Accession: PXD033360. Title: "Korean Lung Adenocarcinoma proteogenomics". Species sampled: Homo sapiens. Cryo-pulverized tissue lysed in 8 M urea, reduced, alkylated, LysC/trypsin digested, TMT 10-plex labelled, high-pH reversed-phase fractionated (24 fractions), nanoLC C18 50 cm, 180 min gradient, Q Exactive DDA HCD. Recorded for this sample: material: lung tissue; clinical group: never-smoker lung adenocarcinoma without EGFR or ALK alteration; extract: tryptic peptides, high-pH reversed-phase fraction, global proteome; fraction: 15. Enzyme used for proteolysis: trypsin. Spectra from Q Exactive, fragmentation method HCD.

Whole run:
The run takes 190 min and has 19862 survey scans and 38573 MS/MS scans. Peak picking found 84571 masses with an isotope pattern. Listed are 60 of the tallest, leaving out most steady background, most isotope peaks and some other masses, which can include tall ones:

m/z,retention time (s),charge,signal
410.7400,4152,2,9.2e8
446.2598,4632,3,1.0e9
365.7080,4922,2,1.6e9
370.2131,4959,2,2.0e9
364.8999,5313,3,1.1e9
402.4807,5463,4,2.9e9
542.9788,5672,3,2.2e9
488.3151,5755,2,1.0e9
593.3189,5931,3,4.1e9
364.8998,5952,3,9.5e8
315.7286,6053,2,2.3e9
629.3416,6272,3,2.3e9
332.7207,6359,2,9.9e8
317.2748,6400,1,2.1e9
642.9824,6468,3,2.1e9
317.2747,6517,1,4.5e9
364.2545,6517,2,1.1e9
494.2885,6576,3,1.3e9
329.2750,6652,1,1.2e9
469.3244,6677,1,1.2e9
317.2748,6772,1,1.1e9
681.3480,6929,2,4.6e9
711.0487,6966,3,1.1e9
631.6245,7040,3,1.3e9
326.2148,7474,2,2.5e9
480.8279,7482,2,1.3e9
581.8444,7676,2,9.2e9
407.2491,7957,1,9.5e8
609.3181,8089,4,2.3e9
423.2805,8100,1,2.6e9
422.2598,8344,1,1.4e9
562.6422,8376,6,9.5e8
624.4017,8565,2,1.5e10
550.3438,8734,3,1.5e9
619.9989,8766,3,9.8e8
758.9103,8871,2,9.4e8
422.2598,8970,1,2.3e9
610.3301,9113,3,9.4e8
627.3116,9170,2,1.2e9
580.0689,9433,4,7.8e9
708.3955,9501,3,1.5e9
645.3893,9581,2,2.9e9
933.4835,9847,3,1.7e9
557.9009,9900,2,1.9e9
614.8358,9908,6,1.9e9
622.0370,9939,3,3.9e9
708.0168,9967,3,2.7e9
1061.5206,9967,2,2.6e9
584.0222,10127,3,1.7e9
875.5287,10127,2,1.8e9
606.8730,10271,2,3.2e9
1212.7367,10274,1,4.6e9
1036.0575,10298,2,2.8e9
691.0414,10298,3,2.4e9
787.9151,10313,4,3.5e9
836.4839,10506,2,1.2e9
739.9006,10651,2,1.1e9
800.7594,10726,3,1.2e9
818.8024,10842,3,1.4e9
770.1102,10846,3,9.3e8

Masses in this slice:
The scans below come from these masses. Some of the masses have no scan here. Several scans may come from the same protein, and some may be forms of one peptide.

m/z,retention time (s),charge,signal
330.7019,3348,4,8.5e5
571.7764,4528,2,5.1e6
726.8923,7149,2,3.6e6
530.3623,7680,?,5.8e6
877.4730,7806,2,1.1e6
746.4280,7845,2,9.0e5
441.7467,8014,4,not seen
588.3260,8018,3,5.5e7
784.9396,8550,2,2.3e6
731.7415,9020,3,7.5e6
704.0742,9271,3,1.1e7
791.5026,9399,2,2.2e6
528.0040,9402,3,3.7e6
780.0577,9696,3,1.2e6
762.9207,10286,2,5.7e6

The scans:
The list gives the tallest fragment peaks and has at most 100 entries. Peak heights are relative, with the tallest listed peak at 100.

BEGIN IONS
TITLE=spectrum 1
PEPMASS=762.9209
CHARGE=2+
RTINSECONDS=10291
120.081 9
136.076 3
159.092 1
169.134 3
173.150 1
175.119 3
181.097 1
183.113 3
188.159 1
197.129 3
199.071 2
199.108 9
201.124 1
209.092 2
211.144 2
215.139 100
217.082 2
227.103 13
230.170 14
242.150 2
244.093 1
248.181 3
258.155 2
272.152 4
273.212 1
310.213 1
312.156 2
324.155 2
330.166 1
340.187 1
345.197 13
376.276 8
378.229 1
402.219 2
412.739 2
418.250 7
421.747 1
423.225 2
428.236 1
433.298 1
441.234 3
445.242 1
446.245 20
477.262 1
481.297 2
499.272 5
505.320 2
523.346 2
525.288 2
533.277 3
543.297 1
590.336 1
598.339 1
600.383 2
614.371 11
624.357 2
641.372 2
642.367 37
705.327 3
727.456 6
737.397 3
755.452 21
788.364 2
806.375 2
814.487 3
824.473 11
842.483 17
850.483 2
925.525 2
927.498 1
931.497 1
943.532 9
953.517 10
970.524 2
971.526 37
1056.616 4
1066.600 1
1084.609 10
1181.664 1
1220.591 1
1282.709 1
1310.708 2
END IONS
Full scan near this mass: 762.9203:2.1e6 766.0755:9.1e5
Annotation:
215.139,y2 +PV
441.234,y4 +PE
345.197,b1 +(tmt)-D
446.245,b2 +T
543.297,b3 +P
642.367,b4 +V
755.452,b5 +L
842.483,b6 +S
971.526,b7 +E
1084.609,b8 +L
1181.664,b9 +P
1310.708,b10 +E
197.129,y2-H2O
423.225,y4-H2O
428.236,b2-H2O
525.288,b3-H2O
624.357,b4-H2O
824.473,b6-H2O
953.517,b7-H2O
1066.600,b8-H2O
418.250,a2
614.371,a4
727.456,a5
814.487,a6
943.532,a7
1056.616,a8
1282.709,a10
181.097,int(TP-H2O)
183.113,int(LS-H2O)
199.071,int(SE-H2O)
199.108,int(TP)
201.124,int(LS)
209.092,int(PE-H2O)
211.144,int(LP)
217.082,int(SE)
227.103,int(PE)
310.213,int(PVL)
312.156,int(LSE-H2O)
324.155,int(PEP)
330.166,int(LSE)
340.187,int(ELP)
230.170,intact tag
Candidates:
#1 (tmt)-DTPVLSELPEPV (confidence 0.99)
Protein: Adipocyte enhancer-binding protein 1 (AEBP1, Q8IUX7)

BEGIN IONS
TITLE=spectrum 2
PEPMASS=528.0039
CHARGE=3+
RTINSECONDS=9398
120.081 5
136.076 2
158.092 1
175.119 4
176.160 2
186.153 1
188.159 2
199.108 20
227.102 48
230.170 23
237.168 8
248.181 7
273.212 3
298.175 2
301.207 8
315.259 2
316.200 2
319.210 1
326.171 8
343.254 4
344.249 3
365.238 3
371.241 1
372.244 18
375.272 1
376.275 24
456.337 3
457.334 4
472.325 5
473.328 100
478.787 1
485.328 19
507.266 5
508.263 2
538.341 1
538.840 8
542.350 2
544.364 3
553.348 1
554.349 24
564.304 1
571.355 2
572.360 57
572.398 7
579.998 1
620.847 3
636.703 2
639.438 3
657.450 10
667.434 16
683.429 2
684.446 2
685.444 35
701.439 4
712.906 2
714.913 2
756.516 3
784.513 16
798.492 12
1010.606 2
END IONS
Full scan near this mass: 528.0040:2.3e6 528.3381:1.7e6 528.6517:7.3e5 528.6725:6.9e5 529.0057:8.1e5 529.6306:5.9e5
Annotation:
376.275,y1 +K(tmt)
473.328,y2 +P
237.168,y2++
572.398,y3 +V
701.439,y4 +E
798.492,y5 +P
301.207,b1 +(tmt)-A
372.244,b2 +A
485.328,b3 +I
572.360,b4 +S
685.444,b5 +L
784.513,b6 +V
1010.606,b8 +PE
683.429,y4-H2O
554.349,b4-H2O
667.434,b5-H2O
273.212,a1
344.249,a2
457.334,a3
544.364,a4
657.450,a5
756.516,a6
199.108,int(PE-CO)
227.102,int(PE)
326.171,int(VPE)
230.170,intact tag
Candidates:
#1 (tmt)-AAISLVPEVPK(tmt) (confidence 0.99)
Protein: VPS35 endosomal protein-sorting factor-like (VPS35L, Q7Z3J2)

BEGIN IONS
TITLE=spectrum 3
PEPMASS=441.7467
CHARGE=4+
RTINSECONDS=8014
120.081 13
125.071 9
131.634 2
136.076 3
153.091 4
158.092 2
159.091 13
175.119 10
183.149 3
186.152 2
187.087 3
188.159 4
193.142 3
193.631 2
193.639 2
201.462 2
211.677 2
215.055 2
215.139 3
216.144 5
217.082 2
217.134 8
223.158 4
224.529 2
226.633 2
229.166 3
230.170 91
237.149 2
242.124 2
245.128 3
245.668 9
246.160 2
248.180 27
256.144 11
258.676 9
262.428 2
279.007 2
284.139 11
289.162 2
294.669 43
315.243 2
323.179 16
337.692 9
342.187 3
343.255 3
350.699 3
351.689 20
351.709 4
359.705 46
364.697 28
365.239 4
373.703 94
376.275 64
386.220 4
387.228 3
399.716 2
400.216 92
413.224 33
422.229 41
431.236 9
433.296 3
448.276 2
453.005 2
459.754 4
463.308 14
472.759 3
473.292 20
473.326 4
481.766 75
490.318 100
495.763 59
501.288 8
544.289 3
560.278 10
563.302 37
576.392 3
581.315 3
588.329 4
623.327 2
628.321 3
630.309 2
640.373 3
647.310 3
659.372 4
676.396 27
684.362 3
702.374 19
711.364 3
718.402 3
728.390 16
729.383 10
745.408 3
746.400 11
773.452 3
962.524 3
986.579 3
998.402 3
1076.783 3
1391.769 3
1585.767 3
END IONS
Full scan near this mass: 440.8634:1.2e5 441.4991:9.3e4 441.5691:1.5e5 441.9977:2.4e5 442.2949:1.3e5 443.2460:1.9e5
Annotation:
376.275,y1 +K(tmt)
490.318,y2 +N
676.396,y3 +W
773.452,y4 +P
387.228,y4++
193.639,b1++ +(tmt)-R
588.329,b3 +SD
294.669,b3++
323.179,b4++ +G
746.400,b5 +T
373.703,b5++
422.229,b6++ +P
495.763,b7++ +F
544.289,b8++ +P
473.292,y2-NH3
237.149,y2-NH3++
659.372,y3-NH3
628.321,b4-NH3
728.390,b5-H2O
364.697,b5-H2O++
413.224,b6-H2O++
718.402,a5
217.134,int(PF-CO)
245.128,int(PF)
256.144,int(PW-CO)
284.139,int(PW)
120.081,imm(F)
159.091,imm(W)
230.170,intact tag
Candidates:
#1 (tmt)-RSDGTPFPWNK(tmt) as its M+1 isotope (confidence 0.99)
Protein: Endoplasmic reticulum aminopeptidase 1 (ERAP1, Q9NZ08)

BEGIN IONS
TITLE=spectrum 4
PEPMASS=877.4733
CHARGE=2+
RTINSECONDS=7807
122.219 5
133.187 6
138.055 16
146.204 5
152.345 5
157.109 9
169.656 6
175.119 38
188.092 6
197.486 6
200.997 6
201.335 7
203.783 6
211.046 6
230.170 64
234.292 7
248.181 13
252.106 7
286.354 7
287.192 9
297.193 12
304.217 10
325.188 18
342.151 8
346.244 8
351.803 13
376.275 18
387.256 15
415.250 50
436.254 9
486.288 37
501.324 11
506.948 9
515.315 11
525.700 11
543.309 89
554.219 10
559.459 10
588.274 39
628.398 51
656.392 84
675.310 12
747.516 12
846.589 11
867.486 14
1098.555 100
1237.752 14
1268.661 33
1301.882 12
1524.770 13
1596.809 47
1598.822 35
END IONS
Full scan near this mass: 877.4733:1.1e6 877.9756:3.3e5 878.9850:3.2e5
Annotation:
175.119,y1 +R
588.274,y6
675.310,y7 +S
1098.555,y12
1268.661,y14 +GL
287.192,b1 +(tmt)-G
415.250,b2 +Q
486.288,b3 +A
543.309,b4 +G
656.392,b5 +L
867.486,b8 +PGG
157.109,y1-H2O
387.256,a2
515.315,a4
628.398,a5
325.188,int(GLPG)
230.170,intact tag
Candidates:
#1 (tmt)-GQAGLPGGLVSPGSGDR (confidence 0.99)
Protein: Junctional cadherin 5-associated protein (JCAD, Q9P266)

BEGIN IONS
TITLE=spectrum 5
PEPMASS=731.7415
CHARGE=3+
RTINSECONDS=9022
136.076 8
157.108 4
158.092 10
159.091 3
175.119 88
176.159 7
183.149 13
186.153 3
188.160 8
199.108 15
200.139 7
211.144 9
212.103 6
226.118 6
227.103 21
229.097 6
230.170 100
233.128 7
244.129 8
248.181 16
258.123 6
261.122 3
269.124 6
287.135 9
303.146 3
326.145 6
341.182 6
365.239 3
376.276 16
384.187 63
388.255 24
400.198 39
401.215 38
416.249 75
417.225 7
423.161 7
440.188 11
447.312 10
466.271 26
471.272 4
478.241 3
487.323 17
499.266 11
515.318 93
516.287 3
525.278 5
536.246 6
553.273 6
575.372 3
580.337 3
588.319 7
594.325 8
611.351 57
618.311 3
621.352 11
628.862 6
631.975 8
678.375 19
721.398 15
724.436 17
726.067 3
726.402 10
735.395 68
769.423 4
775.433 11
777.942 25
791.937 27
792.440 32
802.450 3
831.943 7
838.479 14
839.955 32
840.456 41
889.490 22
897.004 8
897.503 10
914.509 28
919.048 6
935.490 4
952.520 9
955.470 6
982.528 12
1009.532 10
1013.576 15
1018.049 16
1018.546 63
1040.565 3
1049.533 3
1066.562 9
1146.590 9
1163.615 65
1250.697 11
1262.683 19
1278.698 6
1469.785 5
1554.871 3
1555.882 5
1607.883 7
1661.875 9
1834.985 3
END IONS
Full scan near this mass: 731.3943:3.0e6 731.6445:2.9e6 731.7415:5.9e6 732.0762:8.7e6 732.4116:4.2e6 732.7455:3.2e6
Annotation:
175.119,y1 +R
401.215,y3 +PE
611.351,y5 +PI
724.436,y6 +L
838.479,y7 +N
952.520,y8 +N
1066.562,y9 +N
1163.615,y10 +P
1262.683,y11 +V
839.955,y14++ +PYR
889.490,y15++ +V
416.249,b1 +(tmt)-W
515.318,b2 +V
775.433,b4 +PY
466.271,b5++ +R
621.352,b8++ +VPN
678.375,b9++ +N
1469.785,b10 +N
735.395,b10++
791.937,b11++ +L
840.456,b12++ +P
897.004,b13++ +I
157.108,y1-H2O
158.092,y1-NH3
287.135,y2-NH3
384.187,y3-NH3
594.325,y5-NH3
935.490,y8-NH3
1049.533,y9-NH3
1146.590,y10-NH3
1661.875,y14-NH3
914.509,b5-NH3
1013.576,b6-NH3
831.943,b12-NH3++
388.255,a1
487.323,a2
726.067,p-NH3+++
183.149,int(LP-CO)
199.108,int(PE-CO)
211.144,int(LP)
212.103,int(PN)
227.103,int(PE)
233.128,int(PY-CO)
261.122,int(PY)
326.145,int(PNN)
417.225,int(PYR)
440.188,int(PNNN)
553.273,int(PNNNL)
136.076,imm(Y)
159.091,imm(W)
230.170,intact tag
792.440,b11++ M+1
897.503,b13++ M+1
Candidates:
#1 (tmt)-WVPYRVPNNNLPIPER (confidence 0.99)
Protein: Adipocyte enhancer-binding protein 1 (AEBP1, Q8IUX7)

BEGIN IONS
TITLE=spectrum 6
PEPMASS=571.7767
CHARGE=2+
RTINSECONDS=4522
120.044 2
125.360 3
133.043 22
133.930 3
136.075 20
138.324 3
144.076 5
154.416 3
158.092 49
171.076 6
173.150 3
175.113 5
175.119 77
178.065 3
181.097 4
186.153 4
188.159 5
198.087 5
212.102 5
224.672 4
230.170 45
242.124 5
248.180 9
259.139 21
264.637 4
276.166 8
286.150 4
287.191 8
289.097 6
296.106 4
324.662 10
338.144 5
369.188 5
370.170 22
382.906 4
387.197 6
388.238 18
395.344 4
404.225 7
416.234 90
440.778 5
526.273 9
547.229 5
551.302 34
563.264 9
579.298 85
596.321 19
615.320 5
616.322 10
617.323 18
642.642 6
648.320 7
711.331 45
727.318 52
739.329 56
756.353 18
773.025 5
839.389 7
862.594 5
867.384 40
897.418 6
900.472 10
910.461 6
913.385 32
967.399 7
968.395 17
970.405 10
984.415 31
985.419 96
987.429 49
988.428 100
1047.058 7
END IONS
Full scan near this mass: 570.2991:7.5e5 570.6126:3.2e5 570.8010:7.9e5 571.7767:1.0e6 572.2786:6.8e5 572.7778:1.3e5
Annotation:
175.119,y1 +R
276.166,y2 +T
404.225,y3 +Q
727.318,y5 +YC(cam)
287.191,b1 +(tmt)-G
416.234,b2 +E
579.298,b3 +Y
739.329,b4 +C(cam)
867.384,b5 +Q
158.092,y1-NH3
259.139,y2-NH3
387.197,y3-NH3
547.229,y4-NH3
388.238,a2
551.302,a3
711.331,a4
839.389,a5
563.264,p-NH3++
289.097,int(C(cam)Q)
133.043,imm(C(cam))
136.075,imm(Y)
230.170,intact tag
Candidates:
#1 (tmt)-GEYC(cam)QTR (confidence 0.99)
Protein: E3 ubiquitin-protein ligase RING1 (RING1, Q06587)

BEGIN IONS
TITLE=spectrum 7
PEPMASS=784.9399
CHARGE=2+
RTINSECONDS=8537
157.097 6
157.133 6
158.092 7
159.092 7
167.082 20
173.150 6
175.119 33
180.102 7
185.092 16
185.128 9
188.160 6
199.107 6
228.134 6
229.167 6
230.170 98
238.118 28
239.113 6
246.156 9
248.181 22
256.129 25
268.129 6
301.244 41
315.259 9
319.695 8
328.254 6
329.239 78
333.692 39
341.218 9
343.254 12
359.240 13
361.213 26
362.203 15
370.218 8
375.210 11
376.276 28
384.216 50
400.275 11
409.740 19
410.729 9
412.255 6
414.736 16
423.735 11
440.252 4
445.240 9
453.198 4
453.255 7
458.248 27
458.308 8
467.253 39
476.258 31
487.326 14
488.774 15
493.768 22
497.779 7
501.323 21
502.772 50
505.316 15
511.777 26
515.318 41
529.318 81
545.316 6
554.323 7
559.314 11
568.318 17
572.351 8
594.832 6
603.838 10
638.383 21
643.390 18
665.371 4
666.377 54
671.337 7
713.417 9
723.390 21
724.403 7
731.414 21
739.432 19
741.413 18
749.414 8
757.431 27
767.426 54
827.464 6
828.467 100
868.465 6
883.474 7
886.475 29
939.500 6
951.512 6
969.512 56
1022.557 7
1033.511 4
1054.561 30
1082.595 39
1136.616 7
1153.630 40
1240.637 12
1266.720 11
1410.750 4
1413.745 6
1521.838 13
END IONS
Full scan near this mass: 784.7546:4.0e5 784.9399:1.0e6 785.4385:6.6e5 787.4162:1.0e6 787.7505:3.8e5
Annotation:
376.276,y1 +K(tmt)
505.316,y2 +E
731.414,y4 +PE
828.467,y5 +P
414.736,y5++
1054.561,y7 +PE
1240.637,y8 +W
329.239,b1 +(tmt)-V
515.318,b2 +W
741.413,b4 +PE
939.500,y6-H2O
301.244,a1
487.326,a2
713.417,a4
453.198,int(EPPE)
159.092,imm(W)
230.170,intact tag
Candidates:
#1 (tmt)-VWPEPPEEK(tmt) (confidence 0.98)
Protein: Adipocyte enhancer-binding protein 1 (AEBP1, Q8IUX7)

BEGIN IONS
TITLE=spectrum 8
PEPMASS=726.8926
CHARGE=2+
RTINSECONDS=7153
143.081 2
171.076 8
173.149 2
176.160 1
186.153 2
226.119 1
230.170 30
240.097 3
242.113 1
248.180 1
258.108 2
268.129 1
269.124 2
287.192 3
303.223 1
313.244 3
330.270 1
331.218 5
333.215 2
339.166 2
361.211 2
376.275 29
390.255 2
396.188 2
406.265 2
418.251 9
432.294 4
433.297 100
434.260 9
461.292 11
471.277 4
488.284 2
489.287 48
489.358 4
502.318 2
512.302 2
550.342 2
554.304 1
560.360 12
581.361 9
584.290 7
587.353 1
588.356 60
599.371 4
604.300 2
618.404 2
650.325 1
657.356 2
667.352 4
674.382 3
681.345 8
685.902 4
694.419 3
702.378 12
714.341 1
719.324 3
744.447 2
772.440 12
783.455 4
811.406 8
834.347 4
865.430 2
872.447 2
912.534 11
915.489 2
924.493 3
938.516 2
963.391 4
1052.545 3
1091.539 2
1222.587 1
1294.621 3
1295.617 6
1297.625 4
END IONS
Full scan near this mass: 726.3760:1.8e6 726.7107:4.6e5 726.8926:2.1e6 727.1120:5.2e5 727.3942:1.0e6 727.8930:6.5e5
Annotation:
376.275,y1 +K(tmt)
433.297,y2 +G
584.290,y3 +C(triox)
681.345,y4 +P
865.430,y6 +PS
331.218,b1 +(tmt)-T
418.251,b2 +S
489.287,b3 +A
588.356,b4 +V
772.440,b6 +PS
471.277,b3-H2O
303.223,a1
390.255,a2
461.292,a3
560.360,a4
744.447,a6
230.170,intact tag
Candidates:
#1 (tmt)-TSAVPSPC(triox)GK(tmt) (confidence 0.90)
Protein: Very long-chain specific acyl-CoA dehydrogenase, mitochondrial (ACADVL, P49748)

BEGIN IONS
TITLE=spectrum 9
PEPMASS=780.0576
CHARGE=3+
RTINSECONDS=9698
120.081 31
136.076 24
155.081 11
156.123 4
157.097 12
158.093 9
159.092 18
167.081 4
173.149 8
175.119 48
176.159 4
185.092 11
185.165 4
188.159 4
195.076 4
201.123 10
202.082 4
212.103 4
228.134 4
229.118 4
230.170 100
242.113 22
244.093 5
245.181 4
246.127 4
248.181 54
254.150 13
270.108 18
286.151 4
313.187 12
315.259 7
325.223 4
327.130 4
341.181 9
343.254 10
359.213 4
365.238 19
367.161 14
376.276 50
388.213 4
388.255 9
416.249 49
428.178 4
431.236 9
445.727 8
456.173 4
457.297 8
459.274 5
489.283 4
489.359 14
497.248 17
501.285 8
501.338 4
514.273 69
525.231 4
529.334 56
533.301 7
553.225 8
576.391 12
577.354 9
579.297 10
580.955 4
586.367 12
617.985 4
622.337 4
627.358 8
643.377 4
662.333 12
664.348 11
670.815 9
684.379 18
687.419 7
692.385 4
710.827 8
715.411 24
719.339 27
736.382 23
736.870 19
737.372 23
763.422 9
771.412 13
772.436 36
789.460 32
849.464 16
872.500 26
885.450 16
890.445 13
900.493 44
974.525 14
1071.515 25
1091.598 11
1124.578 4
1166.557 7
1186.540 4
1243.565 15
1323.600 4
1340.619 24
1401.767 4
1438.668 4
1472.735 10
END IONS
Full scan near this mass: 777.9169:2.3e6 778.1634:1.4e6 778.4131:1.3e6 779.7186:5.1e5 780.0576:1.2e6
Annotation:
175.119,y1 +R
514.273,y4 +PNQ
627.358,y5 +L
684.379,y6 +G
771.412,y7 +S
885.450,y8 +N
1071.515,y10 +GE
1186.540,y11 +D
1243.565,y12 +G
1340.619,y13 +P
670.815,y13++
719.339,y14++ +P
416.249,b1 +(tmt)-W
529.334,b2 +L
715.411,b3 +W
772.436,b4 +G
900.493,b5 +Q
158.093,y1-NH3
286.151,y2-NH3
497.248,y4-NH3
1323.600,y13-NH3
710.827,y14-NH3++
388.255,a1
501.338,a2
687.419,a3
872.500,a5
270.108,int(PGD)
327.130,int(PGDG)
367.161,int(PPGD)
456.173,int(PGDGE)
553.225,int(PPGDGE)
159.092,imm(W)
230.170,intact tag
Candidates:
#1 (tmt)-WLWGQPPGDGENSGLPNQR as its M+1 isotope (confidence 0.99)
Protein: Junctional cadherin 5-associated protein (JCAD, Q9P266)

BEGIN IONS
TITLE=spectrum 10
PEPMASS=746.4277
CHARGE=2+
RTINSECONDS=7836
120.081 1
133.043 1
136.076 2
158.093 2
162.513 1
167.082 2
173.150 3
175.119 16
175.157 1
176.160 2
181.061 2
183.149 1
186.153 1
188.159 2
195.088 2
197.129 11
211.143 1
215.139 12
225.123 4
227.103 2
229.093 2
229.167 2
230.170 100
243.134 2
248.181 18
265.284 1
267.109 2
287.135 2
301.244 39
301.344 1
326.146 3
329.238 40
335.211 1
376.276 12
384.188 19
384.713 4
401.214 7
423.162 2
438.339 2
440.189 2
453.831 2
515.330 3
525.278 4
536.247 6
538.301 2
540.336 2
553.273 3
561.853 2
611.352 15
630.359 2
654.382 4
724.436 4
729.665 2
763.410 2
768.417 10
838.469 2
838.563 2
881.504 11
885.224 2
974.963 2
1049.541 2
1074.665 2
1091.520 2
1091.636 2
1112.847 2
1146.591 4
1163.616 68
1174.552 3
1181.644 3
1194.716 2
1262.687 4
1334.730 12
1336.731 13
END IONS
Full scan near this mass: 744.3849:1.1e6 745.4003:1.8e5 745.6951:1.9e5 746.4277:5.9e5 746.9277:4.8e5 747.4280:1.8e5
Relative to scan 5, the neutral mass is about 701.36 Da lighter. Recurring here: that scan's y1, y3, y5, y6, y7 and y10. Moved by the same mass: scan 5's b10 to 768.417 (b5 here).
Annotation:
175.119,y1 +R
401.214,y3 +PE
611.352,y5 +PI
724.436,y6 +L
838.469,y7 +N
1163.616,y10 +PNN
329.238,b1 +(tmt)-V
540.336,b3 +PN
654.382,b4 +N
768.417,b5 +N
881.504,b6 +L
1091.636,b8 +PI
158.093,y1-NH3
287.135,y2-NH3
384.188,y3-NH3
1049.541,y9-NH3
525.278,y9-NH3++
1146.591,y10-NH3
301.244,a1
183.149,int(LP-CO)
211.143,int(LP)
227.103,int(PE)
229.093,int(NN)
326.146,int(PNN)
440.189,int(PNNN)
553.273,int(PNNNL)
230.170,intact tag
Candidates:
#1 (tmt)-VPNNNLPIPER (confidence 0.99)
Protein: Adipocyte enhancer-binding protein 1 (AEBP1, Q8IUX7)

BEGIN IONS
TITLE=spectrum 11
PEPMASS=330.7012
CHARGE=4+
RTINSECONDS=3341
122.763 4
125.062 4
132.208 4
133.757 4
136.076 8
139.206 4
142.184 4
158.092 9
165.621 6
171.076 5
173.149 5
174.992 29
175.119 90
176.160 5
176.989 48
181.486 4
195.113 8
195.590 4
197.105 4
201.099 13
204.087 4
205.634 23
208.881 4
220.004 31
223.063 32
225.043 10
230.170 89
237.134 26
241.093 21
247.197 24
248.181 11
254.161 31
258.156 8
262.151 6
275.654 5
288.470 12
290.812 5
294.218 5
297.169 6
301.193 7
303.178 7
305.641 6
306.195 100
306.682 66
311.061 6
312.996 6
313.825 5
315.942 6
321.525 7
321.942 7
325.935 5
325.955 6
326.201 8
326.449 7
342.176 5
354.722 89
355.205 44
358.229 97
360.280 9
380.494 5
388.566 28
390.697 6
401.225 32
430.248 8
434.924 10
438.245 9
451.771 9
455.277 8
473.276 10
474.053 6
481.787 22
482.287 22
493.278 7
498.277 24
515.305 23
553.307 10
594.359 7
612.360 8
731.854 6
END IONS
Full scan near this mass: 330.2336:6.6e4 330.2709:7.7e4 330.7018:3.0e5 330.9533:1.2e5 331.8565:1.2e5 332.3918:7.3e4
Annotation:
175.119,y1 +R
515.305,y4 +PSR
258.156,y4++
612.360,y5 +P
306.682,y5++
355.205,y6++ +P
481.787,y8++ +PR
321.525,y8+++
358.229,b1 +(tmt)-Q
455.277,b2 +P
306.195,b3++ +R
354.722,b4++ +P
451.771,b6++ +PP
158.092,y1-NH3
401.225,y3-NH3
498.277,y4-NH3
473.276,y8-NH3++
594.359,b3-NH3
326.201,p-H2O++++
326.449,p-NH3++++
195.113,int(PP)
254.161,int(PR)
438.245,int(PPSR)
230.170,intact tag
482.287,y8++ M+1
Candidates:
#1 (tmt)-QPRPPPSRR (confidence 0.99)
Protein: Adipocyte enhancer-binding protein 1 (AEBP1, Q8IUX7)

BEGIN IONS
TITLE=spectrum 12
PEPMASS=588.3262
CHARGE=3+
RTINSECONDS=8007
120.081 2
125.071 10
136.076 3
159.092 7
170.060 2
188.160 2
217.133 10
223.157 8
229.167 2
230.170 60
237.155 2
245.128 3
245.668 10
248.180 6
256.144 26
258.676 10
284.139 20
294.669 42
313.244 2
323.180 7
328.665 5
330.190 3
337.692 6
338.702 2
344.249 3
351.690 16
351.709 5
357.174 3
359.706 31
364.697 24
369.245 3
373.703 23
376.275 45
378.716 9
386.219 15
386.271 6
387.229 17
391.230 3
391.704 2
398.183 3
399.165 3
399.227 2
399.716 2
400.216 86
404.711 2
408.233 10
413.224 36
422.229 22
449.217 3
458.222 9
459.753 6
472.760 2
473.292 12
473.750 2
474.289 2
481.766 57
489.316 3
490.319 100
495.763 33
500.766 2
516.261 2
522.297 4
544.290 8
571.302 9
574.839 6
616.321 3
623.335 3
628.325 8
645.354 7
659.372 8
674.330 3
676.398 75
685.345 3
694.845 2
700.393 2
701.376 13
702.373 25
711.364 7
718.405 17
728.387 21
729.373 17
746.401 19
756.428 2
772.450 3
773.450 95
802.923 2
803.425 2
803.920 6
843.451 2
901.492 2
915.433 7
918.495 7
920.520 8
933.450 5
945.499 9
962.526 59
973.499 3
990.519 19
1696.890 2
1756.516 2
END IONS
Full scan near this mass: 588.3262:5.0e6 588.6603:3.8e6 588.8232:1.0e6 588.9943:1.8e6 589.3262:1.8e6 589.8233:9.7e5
Annotation:
376.275,y1 +K(tmt)
490.319,y2 +N
676.398,y3 +W
338.702,y3++
773.450,y4 +P
387.229,y4++
920.520,y5 +F
386.271,b1 +(tmt)-R
237.155,b2++ +S
294.669,b3++ +D
645.354,b4 +G
323.180,b4++
746.401,b5 +T
373.703,b5++
843.451,b6 +P
422.229,b6++
990.519,b7 +F
495.763,b7++
544.290,b8++ +P
473.292,y2-NH3
659.372,y3-NH3
330.190,y3-NH3++
756.428,y4-NH3
378.716,y4-NH3++
571.302,b3-NH3
628.325,b4-NH3
728.387,b5-H2O
729.373,b5-NH3
364.697,b5-H2O++
413.224,b6-H2O++
973.499,b7-NH3
685.345,b10-H2O++
718.405,a5
962.526,a7
217.133,int(PF-CO)
245.128,int(PF)
256.144,int(PW-CO)
284.139,int(PW)
398.183,int(PWN)
120.081,imm(F)
159.092,imm(W)
230.170,intact tag
Candidates:
#1 (tmt)-RSDGTPFPWNK(tmt) (confidence 0.99)
Protein: Endoplasmic reticulum aminopeptidase 1 (ERAP1, Q9NZ08)

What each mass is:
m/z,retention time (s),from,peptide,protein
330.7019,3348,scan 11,(tmt)-QPRPPPSRR,AEBP1
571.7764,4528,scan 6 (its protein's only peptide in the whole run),(tmt)-GEYC(cam)QTR,RING1 (rests on one peptide)
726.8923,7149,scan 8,(tmt)-TSAVPSPC(triox)GK(tmt),ACADVL
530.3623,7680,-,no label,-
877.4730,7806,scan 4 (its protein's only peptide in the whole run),(tmt)-GQAGLPGGLVSPGSGDR,JCAD (rests on one peptide)
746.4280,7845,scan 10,(tmt)-VPNNNLPIPER,AEBP1
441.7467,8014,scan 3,(tmt)-RSDGTPFPWNK(tmt) as its M+1 isotope,ERAP1
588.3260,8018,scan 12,(tmt)-RSDGTPFPWNK(tmt),ERAP1
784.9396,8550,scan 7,(tmt)-VWPEPPEEK(tmt),AEBP1
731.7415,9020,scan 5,(tmt)-WVPYRVPNNNLPIPER,AEBP1
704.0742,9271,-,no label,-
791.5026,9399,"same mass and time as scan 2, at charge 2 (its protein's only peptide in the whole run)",(tmt)-AAISLVPEVPK(tmt),VPS35L (rests on one peptide)
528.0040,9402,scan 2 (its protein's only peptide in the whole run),(tmt)-AAISLVPEVPK(tmt),VPS35L (rests on one peptide)
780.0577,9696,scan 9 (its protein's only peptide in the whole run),(tmt)-WLWGQPPGDGENSGLPNQR as its M+1 isotope,JCAD (rests on one peptide)
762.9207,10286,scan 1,(tmt)-DTPVLSELPEPV,AEBP1

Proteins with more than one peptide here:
- Scans 1, 5, 7, 10 and 11: 5 peptides of Adipocyte enhancer-binding protein 1 (AEBP1, Q8IUX7). These scans cover residues 255-263, 269-277, 504-515 and 717-732 of its 1158 residues.
- Scans 4 and 9: 2 peptides of Junctional cadherin 5-associated protein (JCAD, Q9P266). These scans cover residues 499-517 and 1294-1310 of its 1359 residues.